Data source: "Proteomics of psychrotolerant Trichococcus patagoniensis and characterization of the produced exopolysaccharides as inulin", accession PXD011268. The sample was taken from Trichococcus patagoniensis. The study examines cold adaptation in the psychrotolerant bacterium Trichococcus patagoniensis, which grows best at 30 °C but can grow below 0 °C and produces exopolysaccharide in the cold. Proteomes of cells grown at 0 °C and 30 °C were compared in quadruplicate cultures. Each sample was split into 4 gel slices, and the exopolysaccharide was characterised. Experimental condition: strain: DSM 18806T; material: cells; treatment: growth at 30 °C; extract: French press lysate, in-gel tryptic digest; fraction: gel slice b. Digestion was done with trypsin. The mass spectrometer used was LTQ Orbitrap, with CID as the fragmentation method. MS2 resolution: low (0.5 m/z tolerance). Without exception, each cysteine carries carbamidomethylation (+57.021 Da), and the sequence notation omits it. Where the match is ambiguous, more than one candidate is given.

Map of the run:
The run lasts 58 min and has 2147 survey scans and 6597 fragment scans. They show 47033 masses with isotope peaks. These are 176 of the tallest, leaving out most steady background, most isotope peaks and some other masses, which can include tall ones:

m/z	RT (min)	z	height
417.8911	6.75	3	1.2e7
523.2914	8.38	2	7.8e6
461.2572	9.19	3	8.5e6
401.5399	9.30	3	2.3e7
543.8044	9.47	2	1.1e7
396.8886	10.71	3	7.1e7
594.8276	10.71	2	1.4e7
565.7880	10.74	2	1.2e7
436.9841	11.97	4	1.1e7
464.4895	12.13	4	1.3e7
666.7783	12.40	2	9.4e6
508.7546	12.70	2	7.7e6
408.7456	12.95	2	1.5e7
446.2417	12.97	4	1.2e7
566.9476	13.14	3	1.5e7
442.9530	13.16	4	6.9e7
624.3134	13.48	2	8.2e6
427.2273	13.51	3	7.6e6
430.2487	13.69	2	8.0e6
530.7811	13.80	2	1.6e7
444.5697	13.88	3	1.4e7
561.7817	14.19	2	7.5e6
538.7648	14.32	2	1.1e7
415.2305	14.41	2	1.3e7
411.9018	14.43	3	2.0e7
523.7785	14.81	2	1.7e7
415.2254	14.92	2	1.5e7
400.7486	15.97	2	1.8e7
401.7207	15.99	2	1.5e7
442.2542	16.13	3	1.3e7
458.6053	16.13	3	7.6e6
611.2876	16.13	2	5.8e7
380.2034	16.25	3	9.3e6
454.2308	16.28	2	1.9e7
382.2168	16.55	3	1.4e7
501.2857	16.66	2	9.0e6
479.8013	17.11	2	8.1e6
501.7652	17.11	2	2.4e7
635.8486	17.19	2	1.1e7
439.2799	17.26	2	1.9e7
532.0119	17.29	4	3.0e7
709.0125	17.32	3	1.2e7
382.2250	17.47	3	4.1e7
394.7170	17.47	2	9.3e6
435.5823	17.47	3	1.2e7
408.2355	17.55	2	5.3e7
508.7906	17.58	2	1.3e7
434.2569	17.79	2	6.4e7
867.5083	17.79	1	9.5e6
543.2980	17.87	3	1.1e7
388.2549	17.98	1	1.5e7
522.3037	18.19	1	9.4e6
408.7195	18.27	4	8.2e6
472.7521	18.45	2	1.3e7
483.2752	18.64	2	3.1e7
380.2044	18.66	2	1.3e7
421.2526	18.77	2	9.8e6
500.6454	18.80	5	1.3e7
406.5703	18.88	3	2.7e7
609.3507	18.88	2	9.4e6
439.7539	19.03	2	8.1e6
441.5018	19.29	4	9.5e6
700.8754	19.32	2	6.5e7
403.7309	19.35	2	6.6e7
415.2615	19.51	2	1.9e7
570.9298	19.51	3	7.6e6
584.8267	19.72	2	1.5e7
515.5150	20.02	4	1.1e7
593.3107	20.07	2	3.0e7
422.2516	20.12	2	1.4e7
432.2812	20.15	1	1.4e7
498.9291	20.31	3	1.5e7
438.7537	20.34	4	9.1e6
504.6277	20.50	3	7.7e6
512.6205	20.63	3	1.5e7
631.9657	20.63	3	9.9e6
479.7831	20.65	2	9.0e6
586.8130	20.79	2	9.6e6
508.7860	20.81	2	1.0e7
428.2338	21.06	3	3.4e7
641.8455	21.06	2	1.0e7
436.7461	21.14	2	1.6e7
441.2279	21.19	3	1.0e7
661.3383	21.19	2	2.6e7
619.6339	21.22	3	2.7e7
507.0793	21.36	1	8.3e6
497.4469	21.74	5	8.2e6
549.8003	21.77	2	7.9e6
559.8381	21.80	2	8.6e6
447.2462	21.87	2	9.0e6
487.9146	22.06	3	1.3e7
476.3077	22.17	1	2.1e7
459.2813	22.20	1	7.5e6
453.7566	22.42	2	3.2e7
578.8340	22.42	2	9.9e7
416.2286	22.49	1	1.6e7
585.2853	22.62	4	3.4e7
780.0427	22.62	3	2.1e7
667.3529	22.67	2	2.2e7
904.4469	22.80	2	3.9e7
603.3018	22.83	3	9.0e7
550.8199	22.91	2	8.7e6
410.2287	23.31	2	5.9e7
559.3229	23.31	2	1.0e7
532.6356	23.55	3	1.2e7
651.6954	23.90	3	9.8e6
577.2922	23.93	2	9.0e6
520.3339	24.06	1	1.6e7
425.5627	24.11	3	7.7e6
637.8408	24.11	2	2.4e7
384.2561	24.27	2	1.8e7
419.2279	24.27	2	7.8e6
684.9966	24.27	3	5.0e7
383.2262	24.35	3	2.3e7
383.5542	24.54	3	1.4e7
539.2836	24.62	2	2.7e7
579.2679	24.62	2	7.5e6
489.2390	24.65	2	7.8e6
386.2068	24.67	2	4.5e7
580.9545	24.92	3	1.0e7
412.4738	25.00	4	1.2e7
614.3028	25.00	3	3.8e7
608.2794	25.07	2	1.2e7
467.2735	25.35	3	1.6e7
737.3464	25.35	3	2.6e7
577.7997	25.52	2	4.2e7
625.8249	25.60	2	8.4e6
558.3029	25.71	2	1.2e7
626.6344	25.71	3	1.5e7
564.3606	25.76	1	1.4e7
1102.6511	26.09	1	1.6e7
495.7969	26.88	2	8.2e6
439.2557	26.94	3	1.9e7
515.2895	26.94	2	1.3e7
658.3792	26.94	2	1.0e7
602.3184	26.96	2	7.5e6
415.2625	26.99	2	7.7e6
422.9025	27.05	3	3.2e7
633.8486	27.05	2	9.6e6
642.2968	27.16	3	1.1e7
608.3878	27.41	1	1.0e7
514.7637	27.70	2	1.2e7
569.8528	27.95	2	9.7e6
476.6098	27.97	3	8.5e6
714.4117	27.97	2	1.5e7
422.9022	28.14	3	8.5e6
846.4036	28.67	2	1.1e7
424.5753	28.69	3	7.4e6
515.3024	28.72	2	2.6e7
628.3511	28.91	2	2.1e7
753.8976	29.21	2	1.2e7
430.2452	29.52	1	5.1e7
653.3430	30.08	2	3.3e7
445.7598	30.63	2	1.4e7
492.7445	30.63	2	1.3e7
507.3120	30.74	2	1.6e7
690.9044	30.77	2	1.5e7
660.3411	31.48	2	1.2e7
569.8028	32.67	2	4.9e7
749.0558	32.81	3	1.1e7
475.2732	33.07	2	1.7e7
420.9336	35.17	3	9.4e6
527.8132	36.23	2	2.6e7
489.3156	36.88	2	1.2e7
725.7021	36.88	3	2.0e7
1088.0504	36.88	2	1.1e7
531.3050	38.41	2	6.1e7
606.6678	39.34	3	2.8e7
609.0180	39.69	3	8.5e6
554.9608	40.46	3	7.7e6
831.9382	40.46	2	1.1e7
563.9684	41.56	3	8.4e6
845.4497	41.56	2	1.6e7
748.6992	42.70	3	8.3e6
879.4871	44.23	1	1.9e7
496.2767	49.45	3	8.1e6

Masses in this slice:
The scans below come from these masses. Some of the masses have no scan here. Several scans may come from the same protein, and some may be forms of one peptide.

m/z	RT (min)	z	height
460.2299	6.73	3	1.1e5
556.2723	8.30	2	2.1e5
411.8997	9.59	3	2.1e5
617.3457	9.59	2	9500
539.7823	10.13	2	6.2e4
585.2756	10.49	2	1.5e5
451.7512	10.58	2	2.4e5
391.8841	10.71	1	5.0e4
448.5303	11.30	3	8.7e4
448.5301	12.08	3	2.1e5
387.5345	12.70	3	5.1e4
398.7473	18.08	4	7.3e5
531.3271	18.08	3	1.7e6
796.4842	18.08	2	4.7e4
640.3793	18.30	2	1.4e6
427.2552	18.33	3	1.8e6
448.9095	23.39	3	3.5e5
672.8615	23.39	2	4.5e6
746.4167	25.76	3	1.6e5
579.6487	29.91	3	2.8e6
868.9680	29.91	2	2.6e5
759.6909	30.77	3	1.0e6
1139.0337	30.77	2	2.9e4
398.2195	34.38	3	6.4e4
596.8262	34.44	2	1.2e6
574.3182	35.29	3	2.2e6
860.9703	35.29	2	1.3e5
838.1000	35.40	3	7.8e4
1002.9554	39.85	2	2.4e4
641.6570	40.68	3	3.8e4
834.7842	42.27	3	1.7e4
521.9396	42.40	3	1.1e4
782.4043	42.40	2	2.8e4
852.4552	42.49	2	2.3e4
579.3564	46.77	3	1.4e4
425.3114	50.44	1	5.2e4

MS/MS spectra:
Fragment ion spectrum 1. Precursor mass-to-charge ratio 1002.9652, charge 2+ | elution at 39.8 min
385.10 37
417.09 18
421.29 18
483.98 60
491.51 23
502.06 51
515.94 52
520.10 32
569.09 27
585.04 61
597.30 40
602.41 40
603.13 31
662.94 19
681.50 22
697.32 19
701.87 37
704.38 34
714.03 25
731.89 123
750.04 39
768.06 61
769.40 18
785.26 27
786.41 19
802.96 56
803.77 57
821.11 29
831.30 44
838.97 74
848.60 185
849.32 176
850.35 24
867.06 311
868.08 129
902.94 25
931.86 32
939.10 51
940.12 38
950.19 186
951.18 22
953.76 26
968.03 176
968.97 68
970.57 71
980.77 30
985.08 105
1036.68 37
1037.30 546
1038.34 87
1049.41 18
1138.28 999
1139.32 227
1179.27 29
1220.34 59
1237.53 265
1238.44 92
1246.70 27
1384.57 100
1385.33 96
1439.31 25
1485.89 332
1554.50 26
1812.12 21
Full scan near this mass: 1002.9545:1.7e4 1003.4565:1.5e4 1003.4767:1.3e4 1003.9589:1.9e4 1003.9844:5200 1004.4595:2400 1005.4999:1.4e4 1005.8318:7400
Candidate: EGM[Oxidation]SVTFVTPNEMDYLR
Chance of being right: 99%
From: DEAD-box ATP-dependent RNA helicase CshA (cshA, A0A2T5IF61)
Peak labels:
697.32  y5
1037.30  y8
1138.28  y9
1237.53  y10
1384.57  y11
1485.89  y12
520.10  b5
768.06  b7
867.06  b8
968.03  b9
1179.27  b11
1439.31  b13
1554.50  b14
1220.34  y10-NH3
502.06  b5-H2O
603.13  b6-H2O
750.04  b7-H2O
849.32  b8-H2O
950.19  b9-H2O
850.35  b8-H2O 13C
868.08  b8 13C
951.18  b9-H2O 13C
968.97  b9 13C
1038.34  y8 13C
1139.32  y9 13C
1238.44  y10 13C

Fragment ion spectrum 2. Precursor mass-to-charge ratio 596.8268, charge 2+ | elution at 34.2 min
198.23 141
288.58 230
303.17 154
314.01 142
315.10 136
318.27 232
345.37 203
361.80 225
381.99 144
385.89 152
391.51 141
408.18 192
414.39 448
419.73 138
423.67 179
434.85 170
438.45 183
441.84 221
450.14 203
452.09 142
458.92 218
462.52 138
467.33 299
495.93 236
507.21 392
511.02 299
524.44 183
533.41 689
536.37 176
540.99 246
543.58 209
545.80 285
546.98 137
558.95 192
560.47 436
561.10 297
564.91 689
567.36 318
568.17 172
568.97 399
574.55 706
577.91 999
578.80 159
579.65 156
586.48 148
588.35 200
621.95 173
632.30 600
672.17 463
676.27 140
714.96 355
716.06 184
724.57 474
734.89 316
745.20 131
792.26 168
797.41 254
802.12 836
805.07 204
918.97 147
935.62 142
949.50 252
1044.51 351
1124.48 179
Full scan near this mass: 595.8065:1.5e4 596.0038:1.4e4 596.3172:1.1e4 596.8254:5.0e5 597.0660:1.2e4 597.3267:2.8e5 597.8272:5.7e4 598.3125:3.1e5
Candidate: TAAFGLPM[Oxidation]LQK
Chance of being right: 99%
From: DEAD-box ATP-dependent RNA helicase CshA (cshA, A0A2T5IF61)
Peak labels:
632.30  y5
745.20  y6
802.12  y7
949.50  y8
561.10  b6

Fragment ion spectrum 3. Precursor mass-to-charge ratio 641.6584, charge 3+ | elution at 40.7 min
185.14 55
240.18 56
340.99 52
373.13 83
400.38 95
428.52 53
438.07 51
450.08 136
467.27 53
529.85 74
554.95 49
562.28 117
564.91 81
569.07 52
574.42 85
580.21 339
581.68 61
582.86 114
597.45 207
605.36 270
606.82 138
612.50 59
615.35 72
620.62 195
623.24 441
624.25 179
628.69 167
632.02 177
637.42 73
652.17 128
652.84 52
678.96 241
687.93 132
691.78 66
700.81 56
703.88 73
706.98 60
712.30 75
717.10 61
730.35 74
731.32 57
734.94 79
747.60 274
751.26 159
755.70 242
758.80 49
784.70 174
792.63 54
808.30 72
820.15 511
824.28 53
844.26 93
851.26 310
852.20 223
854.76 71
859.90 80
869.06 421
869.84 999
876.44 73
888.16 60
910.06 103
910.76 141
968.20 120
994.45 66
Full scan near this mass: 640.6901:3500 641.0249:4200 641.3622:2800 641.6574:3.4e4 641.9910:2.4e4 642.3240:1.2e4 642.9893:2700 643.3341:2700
Candidate: ALVEVDGDMEKAVDYLR
Chance of being right: 85%
From: Elongation factor Ts (tsf, A0A2T5IK99)
Peak labels:
620.62  y10++
755.70  y13++
820.15  y14++
869.84  y15++
580.21  y15+++
185.14  b2
400.38  b8++

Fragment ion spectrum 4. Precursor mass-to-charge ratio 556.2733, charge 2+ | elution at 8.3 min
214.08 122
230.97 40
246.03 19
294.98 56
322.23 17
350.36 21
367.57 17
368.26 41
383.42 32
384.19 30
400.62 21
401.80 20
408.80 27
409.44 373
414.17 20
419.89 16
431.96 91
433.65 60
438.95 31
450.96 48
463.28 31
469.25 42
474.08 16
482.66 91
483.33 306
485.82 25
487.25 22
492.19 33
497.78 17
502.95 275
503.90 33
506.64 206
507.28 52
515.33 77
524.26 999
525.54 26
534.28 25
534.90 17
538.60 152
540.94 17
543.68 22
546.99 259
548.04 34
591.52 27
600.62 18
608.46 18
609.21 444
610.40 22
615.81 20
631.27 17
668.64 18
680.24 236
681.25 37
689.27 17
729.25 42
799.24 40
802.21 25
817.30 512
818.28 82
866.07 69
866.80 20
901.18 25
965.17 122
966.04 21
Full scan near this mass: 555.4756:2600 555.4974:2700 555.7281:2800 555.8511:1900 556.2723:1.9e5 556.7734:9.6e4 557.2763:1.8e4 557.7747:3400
Candidate: FM[Oxidation]HAPEHVK
Chance of being right: 99%
From: DEAD-box ATP-dependent RNA helicase CshA (cshA, A0A2T5IF61)
Peak labels:
246.03  y2
609.21  y5
680.24  y6
817.30  y7
409.44  y7++
482.66  y8++
294.98  b2
431.96  b3
502.95  b4
729.25  b6
965.17  b8
799.24  y7-H2O
546.99  precursor-H2O++
503.90  b4 13C
610.40  y5 13C
681.25  y6 13C
818.28  y7 13C
966.04  b8 13C

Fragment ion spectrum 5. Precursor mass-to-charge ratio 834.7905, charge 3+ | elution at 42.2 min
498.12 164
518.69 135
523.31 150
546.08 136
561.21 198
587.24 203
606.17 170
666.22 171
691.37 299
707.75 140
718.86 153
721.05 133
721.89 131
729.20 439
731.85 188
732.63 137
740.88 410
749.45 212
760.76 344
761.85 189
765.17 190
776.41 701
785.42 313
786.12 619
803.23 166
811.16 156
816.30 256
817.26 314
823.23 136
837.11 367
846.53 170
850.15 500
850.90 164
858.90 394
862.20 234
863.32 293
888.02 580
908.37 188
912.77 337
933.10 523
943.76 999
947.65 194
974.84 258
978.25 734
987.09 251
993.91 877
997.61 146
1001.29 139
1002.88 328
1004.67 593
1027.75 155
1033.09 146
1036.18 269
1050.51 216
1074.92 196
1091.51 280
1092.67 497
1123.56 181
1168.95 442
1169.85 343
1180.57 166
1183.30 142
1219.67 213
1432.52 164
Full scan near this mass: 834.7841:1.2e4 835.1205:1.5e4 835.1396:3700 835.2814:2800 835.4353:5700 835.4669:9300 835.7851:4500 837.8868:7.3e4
Candidate: GLDVIGQAQTGTGKTAAFGLPMLQK
Chance of being right: 90%
From: DEAD-box ATP-dependent RNA helicase CshA (cshA, A0A2T5IF61)
Peak labels:
729.20  y6
786.12  y7
933.10  y8
731.85  y14++
760.76  y15++
811.16  y16++
974.84  y19++
1002.88  y20++
498.12  b5
785.42  b17++
858.90  b18++
943.76  b20++
1050.51  y21-H2O++
740.88  b16-H2O++
776.41  b17-H2O++

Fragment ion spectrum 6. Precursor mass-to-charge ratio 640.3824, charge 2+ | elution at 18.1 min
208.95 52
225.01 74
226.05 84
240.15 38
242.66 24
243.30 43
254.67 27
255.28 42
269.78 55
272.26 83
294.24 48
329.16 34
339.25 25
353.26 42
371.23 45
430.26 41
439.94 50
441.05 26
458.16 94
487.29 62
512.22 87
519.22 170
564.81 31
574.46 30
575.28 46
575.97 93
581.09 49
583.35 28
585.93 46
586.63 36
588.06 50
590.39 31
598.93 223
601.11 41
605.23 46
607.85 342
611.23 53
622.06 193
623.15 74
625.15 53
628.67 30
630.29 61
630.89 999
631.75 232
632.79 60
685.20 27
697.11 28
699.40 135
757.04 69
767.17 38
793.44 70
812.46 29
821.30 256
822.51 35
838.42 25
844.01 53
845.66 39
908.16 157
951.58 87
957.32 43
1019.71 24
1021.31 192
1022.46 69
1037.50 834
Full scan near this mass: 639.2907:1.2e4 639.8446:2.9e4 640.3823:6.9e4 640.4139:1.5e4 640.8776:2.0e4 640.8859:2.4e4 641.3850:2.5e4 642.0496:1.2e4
Candidate: NKPQIIVGTPGR
Chance of being right: 99%
From: DEAD-box ATP-dependent RNA helicase CshA (cshA, A0A2T5IF61)
Peak labels:
329.16  y3
430.26  y4
487.29  y5
699.40  y7
812.46  y8
1037.50  y10
519.22  y10++
583.35  y11++
793.44  b7
951.58  b9
226.05  b2-NH3
630.89  precursor-H2O++

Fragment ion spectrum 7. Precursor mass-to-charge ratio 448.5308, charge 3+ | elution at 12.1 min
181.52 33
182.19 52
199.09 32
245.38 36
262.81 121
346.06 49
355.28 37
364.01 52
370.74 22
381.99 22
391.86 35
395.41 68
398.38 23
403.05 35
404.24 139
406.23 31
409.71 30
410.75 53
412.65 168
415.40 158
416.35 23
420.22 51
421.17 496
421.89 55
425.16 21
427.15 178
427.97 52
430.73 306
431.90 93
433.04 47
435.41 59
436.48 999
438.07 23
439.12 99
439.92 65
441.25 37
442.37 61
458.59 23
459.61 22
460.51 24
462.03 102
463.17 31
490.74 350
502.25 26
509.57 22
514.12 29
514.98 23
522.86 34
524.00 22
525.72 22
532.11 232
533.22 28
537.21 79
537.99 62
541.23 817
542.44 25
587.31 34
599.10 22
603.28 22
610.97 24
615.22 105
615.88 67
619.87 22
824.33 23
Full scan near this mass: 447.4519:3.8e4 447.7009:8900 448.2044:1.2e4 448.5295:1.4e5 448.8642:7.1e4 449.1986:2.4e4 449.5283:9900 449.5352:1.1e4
Candidate: DM[Oxidation]TGVGM[Oxidation]MDAKR
Chance of being right: 75%
Other possibilities: DM[Oxidation]TGVGMM[Oxidation]DAKR 25%
The site of the modification is ambiguous.
From: Elongation factor Ts (tsf, A0A2T5IK99)
Peak labels (best match):
824.33  y7
412.65  y7++
462.03  y8++
490.74  y9++
541.23  y10++
615.22  y11++
262.81  b2
364.01  b3
421.17  b4
532.11  y10-H2O++

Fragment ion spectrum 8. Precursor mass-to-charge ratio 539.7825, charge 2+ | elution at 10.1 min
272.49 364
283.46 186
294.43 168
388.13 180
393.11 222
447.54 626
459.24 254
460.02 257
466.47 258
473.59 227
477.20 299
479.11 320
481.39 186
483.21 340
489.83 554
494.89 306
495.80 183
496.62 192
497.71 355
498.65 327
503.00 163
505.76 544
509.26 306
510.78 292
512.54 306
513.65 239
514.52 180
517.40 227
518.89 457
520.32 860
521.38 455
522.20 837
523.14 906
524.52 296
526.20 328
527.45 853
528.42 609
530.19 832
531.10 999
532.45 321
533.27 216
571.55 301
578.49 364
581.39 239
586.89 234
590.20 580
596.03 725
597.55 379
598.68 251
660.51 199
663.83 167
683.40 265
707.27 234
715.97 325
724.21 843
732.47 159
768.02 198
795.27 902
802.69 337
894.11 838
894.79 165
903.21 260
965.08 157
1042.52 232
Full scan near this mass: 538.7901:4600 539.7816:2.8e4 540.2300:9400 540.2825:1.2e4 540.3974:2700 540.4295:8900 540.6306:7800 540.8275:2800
Candidate: LAVAQSNTM[Oxidation]K
Chance of being right: 99%
From: Glycerol dehydrogenase (C8U37_10421, A0A2T5INH3)
Peak labels:
509.26  y4
596.03  y5
724.21  y6
795.27  y7
447.54  y8++
483.21  b5

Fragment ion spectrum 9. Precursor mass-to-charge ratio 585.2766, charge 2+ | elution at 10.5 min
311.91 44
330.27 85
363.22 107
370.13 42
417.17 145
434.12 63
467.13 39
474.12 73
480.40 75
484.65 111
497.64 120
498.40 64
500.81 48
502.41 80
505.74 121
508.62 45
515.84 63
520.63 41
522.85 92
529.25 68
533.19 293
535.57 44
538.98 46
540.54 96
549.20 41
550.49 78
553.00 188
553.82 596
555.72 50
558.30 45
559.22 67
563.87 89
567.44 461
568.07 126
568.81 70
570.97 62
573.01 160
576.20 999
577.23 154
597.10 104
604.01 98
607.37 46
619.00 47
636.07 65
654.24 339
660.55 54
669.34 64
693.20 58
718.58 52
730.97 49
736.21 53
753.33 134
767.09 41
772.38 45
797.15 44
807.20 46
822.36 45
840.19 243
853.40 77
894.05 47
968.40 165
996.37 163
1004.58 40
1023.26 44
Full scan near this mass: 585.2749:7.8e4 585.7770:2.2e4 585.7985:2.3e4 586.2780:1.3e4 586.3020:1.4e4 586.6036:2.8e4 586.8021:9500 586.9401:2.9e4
Candidate: NSQSVGYASEK
Chance of being right: 99%
From: Sugar/nucleoside kinase (Ribokinase family) (C8U37_12531, A0A2T5IAV9)
Peak labels:
363.22  y3
434.12  y4
597.10  y5
654.24  y6
753.33  y7
840.19  y8
968.40  y9
484.65  y9++
330.27  b3
417.17  b4
573.01  b6
807.20  b8
1023.26  b10
822.36  y8-H2O
576.20  precursor-H2O++

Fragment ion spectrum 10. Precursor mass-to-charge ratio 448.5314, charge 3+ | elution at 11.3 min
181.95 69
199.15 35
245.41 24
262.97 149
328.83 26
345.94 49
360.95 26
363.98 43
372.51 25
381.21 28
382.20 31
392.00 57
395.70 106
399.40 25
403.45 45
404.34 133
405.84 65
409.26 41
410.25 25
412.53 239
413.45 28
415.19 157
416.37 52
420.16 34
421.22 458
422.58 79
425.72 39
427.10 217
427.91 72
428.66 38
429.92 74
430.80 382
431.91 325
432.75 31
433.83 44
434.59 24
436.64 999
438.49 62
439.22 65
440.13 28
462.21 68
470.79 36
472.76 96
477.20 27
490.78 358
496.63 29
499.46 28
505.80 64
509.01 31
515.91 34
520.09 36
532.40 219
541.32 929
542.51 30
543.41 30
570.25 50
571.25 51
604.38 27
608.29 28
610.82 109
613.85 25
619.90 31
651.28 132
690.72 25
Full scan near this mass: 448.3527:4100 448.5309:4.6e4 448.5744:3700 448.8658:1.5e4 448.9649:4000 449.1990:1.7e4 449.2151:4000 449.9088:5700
Candidate: DM[Oxidation]TGVGM[Oxidation]MDAKR
Chance of being right: 55%
Other possibilities: DM[Oxidation]TGVGMM[Oxidation]DAKR 40%
The site of the modification is ambiguous.
From: Elongation factor Ts (tsf, A0A2T5IK99)
Peak labels (best match):
412.53  y7++
490.78  y9++
541.32  y10++
262.97  b2
421.22  b4
532.40  y10-H2O++

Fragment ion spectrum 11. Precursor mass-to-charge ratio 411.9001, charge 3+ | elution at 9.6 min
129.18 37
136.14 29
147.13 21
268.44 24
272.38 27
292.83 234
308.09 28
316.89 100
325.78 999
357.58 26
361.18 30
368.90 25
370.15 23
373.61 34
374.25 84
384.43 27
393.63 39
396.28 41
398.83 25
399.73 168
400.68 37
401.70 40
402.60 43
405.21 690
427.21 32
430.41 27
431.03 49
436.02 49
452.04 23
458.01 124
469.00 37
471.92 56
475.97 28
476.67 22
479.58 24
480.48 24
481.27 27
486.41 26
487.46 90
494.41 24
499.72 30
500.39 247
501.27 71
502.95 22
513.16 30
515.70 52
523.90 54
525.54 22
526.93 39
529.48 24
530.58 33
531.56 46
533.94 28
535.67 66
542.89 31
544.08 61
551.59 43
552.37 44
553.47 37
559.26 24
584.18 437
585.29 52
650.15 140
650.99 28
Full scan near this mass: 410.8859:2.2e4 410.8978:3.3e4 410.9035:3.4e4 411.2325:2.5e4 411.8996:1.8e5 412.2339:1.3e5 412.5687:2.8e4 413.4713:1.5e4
Candidate: YKKDDPIVQK
Chance of being right: 99%
From: Putative NBD/HSP70 family sugar kinase (C8U37_104106, A0A2T5INT3)
Peak labels:
147.13  y1
374.25  y3
487.46  y4
584.18  y5
292.83  y5++
650.15  b5
325.78  b5++
316.89  b5-H2O++
585.29  y5 13C
650.99  b5 13C

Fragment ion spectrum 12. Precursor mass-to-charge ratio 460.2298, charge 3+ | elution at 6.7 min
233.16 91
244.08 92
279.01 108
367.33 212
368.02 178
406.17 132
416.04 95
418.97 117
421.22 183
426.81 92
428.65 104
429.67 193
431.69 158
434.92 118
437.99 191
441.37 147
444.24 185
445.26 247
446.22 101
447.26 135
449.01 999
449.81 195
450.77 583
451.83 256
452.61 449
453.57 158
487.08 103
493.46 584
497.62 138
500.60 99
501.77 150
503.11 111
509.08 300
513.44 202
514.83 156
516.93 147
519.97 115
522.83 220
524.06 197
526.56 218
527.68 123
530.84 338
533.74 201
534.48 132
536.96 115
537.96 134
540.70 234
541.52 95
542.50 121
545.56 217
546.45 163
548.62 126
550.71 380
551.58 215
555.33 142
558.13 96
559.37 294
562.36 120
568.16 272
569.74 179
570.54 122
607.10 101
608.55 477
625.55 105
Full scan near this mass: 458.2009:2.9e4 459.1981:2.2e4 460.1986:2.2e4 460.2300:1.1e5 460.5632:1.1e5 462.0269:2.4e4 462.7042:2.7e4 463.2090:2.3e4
Candidate: YDDKRGGGSAGAPK
Chance of being right: 90%
From: DEAD-box ATP-dependent RNA helicase CshA (cshA, A0A2T5IF61)
Peak labels:
244.08  y2
493.46  y11++
550.71  y12++
608.55  y13++
279.01  b2

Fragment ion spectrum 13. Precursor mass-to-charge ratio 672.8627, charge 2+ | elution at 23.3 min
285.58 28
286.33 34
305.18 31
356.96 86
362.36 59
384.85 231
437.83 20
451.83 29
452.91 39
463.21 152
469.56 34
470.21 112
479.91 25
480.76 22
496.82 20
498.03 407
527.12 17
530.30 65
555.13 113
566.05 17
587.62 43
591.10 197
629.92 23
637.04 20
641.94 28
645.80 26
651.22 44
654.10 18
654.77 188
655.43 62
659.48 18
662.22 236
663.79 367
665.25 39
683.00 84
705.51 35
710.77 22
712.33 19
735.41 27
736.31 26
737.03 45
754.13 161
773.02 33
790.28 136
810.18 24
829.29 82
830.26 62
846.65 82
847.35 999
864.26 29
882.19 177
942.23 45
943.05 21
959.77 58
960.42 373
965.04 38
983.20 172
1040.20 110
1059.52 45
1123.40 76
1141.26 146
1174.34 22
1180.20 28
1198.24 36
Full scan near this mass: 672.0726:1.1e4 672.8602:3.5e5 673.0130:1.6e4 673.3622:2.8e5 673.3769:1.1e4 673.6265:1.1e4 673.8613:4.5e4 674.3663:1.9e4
Candidate: GLDVIGQAQTGTGK
Chance of being right: 99%
From: DEAD-box ATP-dependent RNA helicase CshA (cshA, A0A2T5IF61)
Peak labels:
463.21  y5
591.10  y6
662.22  y7
790.28  y8
847.35  y9
960.42  y10
1059.52  y11
1174.34  y12
587.62  y12++
384.85  b4
498.03  b5
555.13  b6
683.00  b7
754.13  b8
882.19  b9
983.20  b10
1040.20  b11
1141.26  b12
1198.24  b13
829.29  y9-H2O
942.23  y10-H2O
479.91  b5-H2O
665.25  b7-H2O
737.03  b8-NH3
864.26  b9-H2O
1123.40  b12-H2O
1180.20  b13-H2O
356.96  a4
470.21  a5
663.79  precursor-H2O++
943.05  y10-H2O 13C

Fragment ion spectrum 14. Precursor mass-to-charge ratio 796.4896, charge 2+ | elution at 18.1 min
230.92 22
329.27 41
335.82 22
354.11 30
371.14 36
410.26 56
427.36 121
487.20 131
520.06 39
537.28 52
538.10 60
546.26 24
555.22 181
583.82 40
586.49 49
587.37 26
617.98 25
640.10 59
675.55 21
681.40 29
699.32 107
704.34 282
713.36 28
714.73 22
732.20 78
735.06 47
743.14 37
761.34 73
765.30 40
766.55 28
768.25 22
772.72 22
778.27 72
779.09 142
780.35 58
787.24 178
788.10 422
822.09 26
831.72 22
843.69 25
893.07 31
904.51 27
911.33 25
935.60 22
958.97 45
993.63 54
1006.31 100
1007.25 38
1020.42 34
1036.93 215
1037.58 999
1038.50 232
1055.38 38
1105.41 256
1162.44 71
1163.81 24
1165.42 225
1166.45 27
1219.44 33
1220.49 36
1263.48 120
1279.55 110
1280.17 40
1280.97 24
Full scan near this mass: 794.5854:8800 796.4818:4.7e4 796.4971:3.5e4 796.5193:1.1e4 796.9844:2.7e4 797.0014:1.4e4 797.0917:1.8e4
Against scan 6, this peptide measures about 312.21 Da heavier. The peaks in common include scan 6's y5, y7 and y10. Shifted by that mass: that scan's b7 to 1105.41 (b10 here), b9 to 1263.48 (b12 here).
Candidate: ALKNKPQIIVGTPGR
Chance of being right: 99%
From: DEAD-box ATP-dependent RNA helicase CshA (cshA, A0A2T5IF61)
Peak labels:
487.20  y5
699.32  y7
1037.58  y10
1165.42  y11
1279.55  y12
704.34  y13++
427.36  b4
555.22  b5
780.35  b7
1006.31  b9
1105.41  b10
1162.44  b11
1263.48  b12
1020.42  y10-NH3
410.26  b4-NH3
537.28  b5-H2O
538.10  b5-NH3
787.24  precursor-H2O++
1007.25  b9 13C
1038.50  y10 13C
1166.45  y11 13C

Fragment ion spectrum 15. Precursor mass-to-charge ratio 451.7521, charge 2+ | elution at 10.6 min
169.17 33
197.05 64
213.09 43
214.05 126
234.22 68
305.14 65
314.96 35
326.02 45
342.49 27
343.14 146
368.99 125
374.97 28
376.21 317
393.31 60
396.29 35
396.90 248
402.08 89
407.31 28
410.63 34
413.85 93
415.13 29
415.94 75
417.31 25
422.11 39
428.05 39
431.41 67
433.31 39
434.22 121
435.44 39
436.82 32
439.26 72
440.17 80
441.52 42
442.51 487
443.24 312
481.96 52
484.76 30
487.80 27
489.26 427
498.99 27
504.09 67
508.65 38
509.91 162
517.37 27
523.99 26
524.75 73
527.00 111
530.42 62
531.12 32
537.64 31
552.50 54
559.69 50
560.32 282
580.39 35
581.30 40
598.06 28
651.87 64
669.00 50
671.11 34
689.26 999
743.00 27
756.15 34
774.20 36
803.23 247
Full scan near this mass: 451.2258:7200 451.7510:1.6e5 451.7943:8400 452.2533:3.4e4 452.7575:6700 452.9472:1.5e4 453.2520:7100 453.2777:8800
Candidate: VNEAIAASK
Chance of being right: 99%
From: Acetolactate synthase (C8U37_10844, A0A2T5IKX7)
Peak labels:
234.22  y2
305.14  y3
376.21  y4
489.26  y5
560.32  y6
689.26  y7
803.23  y8
402.08  y8++
214.05  b2
343.14  b3
197.05  b2-NH3
326.02  b3-NH3
581.30  b6-NH3
442.51  precursor-H2O++

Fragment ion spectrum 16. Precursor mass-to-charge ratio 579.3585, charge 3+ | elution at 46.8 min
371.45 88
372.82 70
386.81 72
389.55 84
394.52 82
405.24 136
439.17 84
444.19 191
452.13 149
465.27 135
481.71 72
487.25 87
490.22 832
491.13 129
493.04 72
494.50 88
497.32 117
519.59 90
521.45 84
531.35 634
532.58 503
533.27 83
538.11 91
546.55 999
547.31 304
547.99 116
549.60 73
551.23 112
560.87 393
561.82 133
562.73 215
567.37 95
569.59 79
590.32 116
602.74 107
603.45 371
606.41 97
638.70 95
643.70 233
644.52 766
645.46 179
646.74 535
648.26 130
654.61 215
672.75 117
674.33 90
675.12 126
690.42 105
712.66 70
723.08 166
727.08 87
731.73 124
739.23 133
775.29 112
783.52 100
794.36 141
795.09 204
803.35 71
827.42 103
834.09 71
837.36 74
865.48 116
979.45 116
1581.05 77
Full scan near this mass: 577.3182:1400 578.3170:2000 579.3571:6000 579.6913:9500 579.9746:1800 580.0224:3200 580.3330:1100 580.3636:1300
Candidate: IGLSRPAVANIISGLVR
Chance of being right: 99%
From: Sugar/nucleoside kinase (Ribokinase family) (C8U37_12531, A0A2T5IAV9)
Peak labels:
444.19  y4
531.35  y5
644.52  y6
521.45  y10++
727.08  y14++
783.52  y15++
794.36  b8
865.48  b9
979.45  b10
490.22  b10++
546.55  b11++
603.45  b12++
646.74  b13++
731.73  b15++
547.99  y11-H2O++
606.41  b6-H2O
723.08  b15-H2O++
645.46  y6 13C

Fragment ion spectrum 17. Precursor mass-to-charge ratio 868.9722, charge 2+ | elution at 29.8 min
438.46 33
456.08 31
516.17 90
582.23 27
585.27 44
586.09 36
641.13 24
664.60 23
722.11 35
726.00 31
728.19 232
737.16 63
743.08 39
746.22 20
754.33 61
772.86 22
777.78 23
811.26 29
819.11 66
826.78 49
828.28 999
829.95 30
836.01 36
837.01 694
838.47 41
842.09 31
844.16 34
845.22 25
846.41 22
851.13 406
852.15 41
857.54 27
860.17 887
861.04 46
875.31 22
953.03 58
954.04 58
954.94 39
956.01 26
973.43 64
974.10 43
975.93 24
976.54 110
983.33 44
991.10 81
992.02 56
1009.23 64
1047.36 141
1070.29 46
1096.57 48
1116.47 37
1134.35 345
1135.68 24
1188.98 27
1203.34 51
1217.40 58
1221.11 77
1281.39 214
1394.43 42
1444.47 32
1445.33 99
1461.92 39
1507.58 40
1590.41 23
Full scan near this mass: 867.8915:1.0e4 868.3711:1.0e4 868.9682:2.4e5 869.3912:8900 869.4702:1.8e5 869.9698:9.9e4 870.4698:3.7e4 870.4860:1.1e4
Candidate: QTLLFSATM[Oxidation]PDQIKK
Chance of being right: 99%
From: DEAD-box ATP-dependent RNA helicase CshA (cshA, A0A2T5IF61)
Peak labels:
516.17  y4
728.19  y6
875.31  y7
976.54  y8
1047.36  y9
1134.35  y10
1281.39  y11
641.13  y11++
1394.43  y12
1507.58  y13
754.33  y13++
456.08  b4
1009.23  b9
585.27  b5-H2O
844.16  b8-H2O
1203.34  b11-H2O
1444.47  b13-H2O
860.17  precursor-H2O++

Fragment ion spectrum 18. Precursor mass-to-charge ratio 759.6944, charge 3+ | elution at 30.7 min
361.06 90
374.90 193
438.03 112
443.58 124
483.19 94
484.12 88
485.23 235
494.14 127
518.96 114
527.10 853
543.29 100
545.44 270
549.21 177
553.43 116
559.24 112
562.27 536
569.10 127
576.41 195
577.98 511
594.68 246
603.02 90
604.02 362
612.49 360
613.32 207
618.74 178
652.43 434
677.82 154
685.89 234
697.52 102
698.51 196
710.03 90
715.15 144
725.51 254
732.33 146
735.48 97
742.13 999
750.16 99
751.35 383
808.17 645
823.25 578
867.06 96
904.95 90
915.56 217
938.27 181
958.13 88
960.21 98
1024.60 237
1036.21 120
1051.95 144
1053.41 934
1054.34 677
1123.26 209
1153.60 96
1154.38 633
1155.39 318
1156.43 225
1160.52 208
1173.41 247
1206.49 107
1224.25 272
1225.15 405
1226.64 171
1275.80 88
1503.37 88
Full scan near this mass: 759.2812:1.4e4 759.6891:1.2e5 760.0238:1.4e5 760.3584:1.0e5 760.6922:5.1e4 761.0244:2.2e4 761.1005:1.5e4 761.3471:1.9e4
Candidate: AGKEGM[Oxidation]SVTFVTPNEM[Oxidation]DYLR
Chance of being right: 90%
From: DEAD-box ATP-dependent RNA helicase CshA (cshA, A0A2T5IF61)
Peak labels:
1053.41  y8
527.10  y8++
1154.38  y9
577.98  y9++
751.35  y12++
1024.60  b10
562.27  b11++
612.49  b12++
1051.95  b19++
549.21  y4-NH3
553.43  b11-H2O++
1206.49  b12-H2O
604.02  b12-H2O++
652.43  b13-H2O++
904.95  b17-H2O++
1054.34  y8 13C
1155.39  y9 13C

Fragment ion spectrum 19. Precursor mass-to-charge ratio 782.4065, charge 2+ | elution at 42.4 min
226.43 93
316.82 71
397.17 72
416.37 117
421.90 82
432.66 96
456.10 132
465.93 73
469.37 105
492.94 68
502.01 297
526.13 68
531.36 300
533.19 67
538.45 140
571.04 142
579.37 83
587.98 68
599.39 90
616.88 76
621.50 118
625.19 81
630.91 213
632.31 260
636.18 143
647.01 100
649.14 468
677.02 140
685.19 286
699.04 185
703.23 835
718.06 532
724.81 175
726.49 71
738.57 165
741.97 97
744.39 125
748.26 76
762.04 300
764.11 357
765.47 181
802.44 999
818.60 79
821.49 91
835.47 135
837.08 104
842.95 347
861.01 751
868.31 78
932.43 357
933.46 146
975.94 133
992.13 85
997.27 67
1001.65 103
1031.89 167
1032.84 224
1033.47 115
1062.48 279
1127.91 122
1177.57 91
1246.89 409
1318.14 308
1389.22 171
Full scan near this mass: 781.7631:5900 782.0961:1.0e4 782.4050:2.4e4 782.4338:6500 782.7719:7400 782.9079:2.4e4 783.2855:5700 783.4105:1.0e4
Candidate: TGDLDFLVATDVAAR
Chance of being right: 99%
From: DEAD-box ATP-dependent RNA helicase CshA (cshA, A0A2T5IF61)
Peak labels:
316.82  y3
416.37  y4
531.36  y5
632.31  y6
703.23  y7
802.44  y8
1062.48  y10
1177.57  y11
502.01  b5
649.14  b6
762.04  b7
932.43  b9
1033.47  b10
685.19  y7-H2O
933.46  b9 13C

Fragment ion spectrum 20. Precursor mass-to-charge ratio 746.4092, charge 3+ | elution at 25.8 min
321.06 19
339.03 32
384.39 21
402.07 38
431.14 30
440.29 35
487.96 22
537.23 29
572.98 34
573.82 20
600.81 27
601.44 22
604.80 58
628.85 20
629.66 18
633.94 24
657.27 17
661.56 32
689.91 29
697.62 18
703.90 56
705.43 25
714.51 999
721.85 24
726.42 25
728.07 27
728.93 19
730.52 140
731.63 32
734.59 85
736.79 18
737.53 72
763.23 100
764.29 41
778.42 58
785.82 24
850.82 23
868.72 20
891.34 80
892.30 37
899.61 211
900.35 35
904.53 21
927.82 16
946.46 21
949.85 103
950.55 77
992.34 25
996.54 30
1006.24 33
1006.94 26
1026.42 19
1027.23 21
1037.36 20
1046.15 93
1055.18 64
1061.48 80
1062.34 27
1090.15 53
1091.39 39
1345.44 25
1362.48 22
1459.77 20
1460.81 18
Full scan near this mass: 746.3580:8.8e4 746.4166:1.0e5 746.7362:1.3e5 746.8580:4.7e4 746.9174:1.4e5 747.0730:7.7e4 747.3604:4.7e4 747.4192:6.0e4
Candidate: KPITPLQPPSDEEAFRGQVK
Chance of being right: 99%
From: DEAD-box ATP-dependent RNA helicase CshA (cshA, A0A2T5IF61)
Peak labels:
431.14  y4
734.59  y6
1459.77  y13
730.52  y13++
899.61  y16++
949.85  y17++
1055.18  y19++
440.29  b4
537.23  b5
778.42  b7
996.54  b18++
891.34  y16-NH3++
1046.15  b19++ or y19-H2O++
1460.81  y13 13C

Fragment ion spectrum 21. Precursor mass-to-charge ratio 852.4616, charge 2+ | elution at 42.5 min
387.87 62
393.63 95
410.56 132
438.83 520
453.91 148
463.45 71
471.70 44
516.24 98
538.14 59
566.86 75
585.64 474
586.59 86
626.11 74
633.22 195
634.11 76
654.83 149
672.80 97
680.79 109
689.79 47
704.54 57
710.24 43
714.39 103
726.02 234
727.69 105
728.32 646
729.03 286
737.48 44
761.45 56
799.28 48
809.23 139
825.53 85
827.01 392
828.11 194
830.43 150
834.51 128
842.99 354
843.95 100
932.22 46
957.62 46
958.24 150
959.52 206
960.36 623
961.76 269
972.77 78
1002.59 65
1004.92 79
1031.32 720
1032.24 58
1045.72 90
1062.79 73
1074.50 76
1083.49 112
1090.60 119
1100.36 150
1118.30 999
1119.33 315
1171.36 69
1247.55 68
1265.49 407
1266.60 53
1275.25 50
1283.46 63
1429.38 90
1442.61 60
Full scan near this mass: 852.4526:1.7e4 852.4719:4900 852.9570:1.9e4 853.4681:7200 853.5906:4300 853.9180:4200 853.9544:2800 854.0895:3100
Candidate: [Gln->pyro-Glu]-QTLLFSATMPDQIKK
Chance of being right: 99%
From: DEAD-box ATP-dependent RNA helicase CshA (cshA, A0A2T5IF61)
Peak labels:
516.24  y4
728.32  y6
960.36  y8
1031.32  y9
1118.30  y10
1265.49  y11
633.22  y11++
689.79  y12++
438.83  b4
1429.38  b13
710.24  y6-H2O
1100.36  y10-H2O
1247.55  y11-H2O
680.79  y12-H2O++
958.24  b9-H2O
1171.36  b11-NH3
842.99  precursor-H2O++
1032.24  y9 13C
1119.33  y10 13C
1266.60  y11 13C

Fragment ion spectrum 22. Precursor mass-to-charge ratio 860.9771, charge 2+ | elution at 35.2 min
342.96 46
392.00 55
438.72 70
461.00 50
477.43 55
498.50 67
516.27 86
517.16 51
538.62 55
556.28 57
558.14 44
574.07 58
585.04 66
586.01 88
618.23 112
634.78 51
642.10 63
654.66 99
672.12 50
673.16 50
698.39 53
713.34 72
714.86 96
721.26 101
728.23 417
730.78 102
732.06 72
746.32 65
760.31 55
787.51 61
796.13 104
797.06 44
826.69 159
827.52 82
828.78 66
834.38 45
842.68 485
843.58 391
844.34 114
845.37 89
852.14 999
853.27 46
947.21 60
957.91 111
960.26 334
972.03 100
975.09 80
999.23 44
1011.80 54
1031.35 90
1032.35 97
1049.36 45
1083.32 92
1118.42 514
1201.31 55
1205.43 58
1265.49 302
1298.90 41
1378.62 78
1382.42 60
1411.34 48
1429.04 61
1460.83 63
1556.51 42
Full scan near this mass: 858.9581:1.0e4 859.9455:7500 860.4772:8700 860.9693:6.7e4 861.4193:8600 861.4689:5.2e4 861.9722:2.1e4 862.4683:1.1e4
Compared with scan 17, the neutral mass is about 15.99 Da lighter. Shared peaks include scan 17's y6. Moved by the same mass: that scan's y8 to 960.26, y9 to 1031.35, y10 to 1118.42, y11 to 1265.49, y12 to 1378.62.
Candidate: QTLLFSATMPDQIKK
Chance of being right: 99%
From: DEAD-box ATP-dependent RNA helicase CshA (cshA, A0A2T5IF61)
Peak labels:
728.23  y6
960.26  y8
1031.35  y9
1118.42  y10
1265.49  y11
1378.62  y12
746.32  y13++
342.96  b3
1205.43  b11
585.04  b5-H2O
672.12  b6-H2O
673.16  b6-NH3
834.38  a8
516.27  y4 or y9++
852.14  precursor-H2O++

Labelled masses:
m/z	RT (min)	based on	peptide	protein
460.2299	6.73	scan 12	YDDKRGGGSAGAPK	cshA
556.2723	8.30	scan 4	FM[Oxidation]HAPEHVK	cshA
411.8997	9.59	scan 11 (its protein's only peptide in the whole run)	YKKDDPIVQK	Putative NBD/HSP70 family sugar kinase (A0A2T5INT3) (rests on one peptide)
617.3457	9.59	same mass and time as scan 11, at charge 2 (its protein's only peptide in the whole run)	YKKDDPIVQK	Putative NBD/HSP70 family sugar kinase (A0A2T5INT3) (rests on one peptide)
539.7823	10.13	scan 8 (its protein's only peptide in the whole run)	LAVAQSNTM[Oxidation]K	Glycerol dehydrogenase (A0A2T5INH3) (rests on one peptide)
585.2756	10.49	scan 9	NSQSVGYASEK	Sugar/nucleoside kinase (Ribokinase family) (A0A2T5IAV9)
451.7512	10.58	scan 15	VNEAIAASK	Acetolactate synthase (A0A2T5IKX7)
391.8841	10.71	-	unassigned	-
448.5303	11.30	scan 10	DM[Oxidation]TGVGM[Oxidation]MDAKR (site uncertain)	tsf
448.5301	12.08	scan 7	DM[Oxidation]TGVGM[Oxidation]MDAKR (site uncertain)	tsf
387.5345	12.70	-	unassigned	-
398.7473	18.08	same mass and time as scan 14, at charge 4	ALKNKPQIIVGTPGR	cshA
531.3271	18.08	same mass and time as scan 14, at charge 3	ALKNKPQIIVGTPGR	cshA
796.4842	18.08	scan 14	ALKNKPQIIVGTPGR	cshA
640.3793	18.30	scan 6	NKPQIIVGTPGR	cshA
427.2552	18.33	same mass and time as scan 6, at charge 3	NKPQIIVGTPGR	cshA
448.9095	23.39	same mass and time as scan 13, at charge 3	GLDVIGQAQTGTGK	cshA
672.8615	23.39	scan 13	GLDVIGQAQTGTGK	cshA
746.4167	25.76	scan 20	KPITPLQPPSDEEAFRGQVK	cshA
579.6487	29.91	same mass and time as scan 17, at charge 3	QTLLFSATM[Oxidation]PDQIKK	cshA
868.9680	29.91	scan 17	QTLLFSATM[Oxidation]PDQIKK	cshA
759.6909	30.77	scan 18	AGKEGM[Oxidation]SVTFVTPNEM[Oxidation]DYLR	cshA
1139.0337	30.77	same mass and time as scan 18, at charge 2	AGKEGM[Oxidation]SVTFVTPNEM[Oxidation]DYLR	cshA
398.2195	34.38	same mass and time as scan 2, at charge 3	TAAFGLPM[Oxidation]LQK	cshA
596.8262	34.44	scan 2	TAAFGLPM[Oxidation]LQK	cshA
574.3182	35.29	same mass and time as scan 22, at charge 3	QTLLFSATMPDQIKK	cshA
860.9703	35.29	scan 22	QTLLFSATMPDQIKK	cshA
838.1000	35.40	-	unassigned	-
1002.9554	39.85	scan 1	EGM[Oxidation]SVTFVTPNEMDYLR	cshA
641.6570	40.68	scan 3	ALVEVDGDMEKAVDYLR	tsf
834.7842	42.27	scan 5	GLDVIGQAQTGTGKTAAFGLPMLQK	cshA
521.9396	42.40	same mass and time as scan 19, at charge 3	TGDLDFLVATDVAAR	cshA
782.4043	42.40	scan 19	TGDLDFLVATDVAAR	cshA
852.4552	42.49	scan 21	[Gln->pyro-Glu]-QTLLFSATMPDQIKK	cshA
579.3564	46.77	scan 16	IGLSRPAVANIISGLVR	Sugar/nucleoside kinase (Ribokinase family) (A0A2T5IAV9)
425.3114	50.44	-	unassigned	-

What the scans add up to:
- Scans 1, 2, 4, 5, 6, 12, 13, 14, 17, 18, 19, 20, 21 and 22: 12 peptides of DEAD-box ATP-dependent RNA helicase CshA (cshA, A0A2T5IF61). These scans cover residues 38-62, 115-129, 176-190, 195-203, 287-301, 333-352, 360-379 and 498-511 of its 524 residues.
- Scans 3, 7 and 10: 2 peptides of Elongation factor Ts (tsf, A0A2T5IK99). These scans cover residues 14-42 of its 293 residues.
- Scans 9 and 16: 2 peptides of Sugar/nucleoside kinase (Ribokinase family) (C8U37_12531, A0A2T5IAV9). These scans cover residues 29-45 and 281-291 of its 376 residues.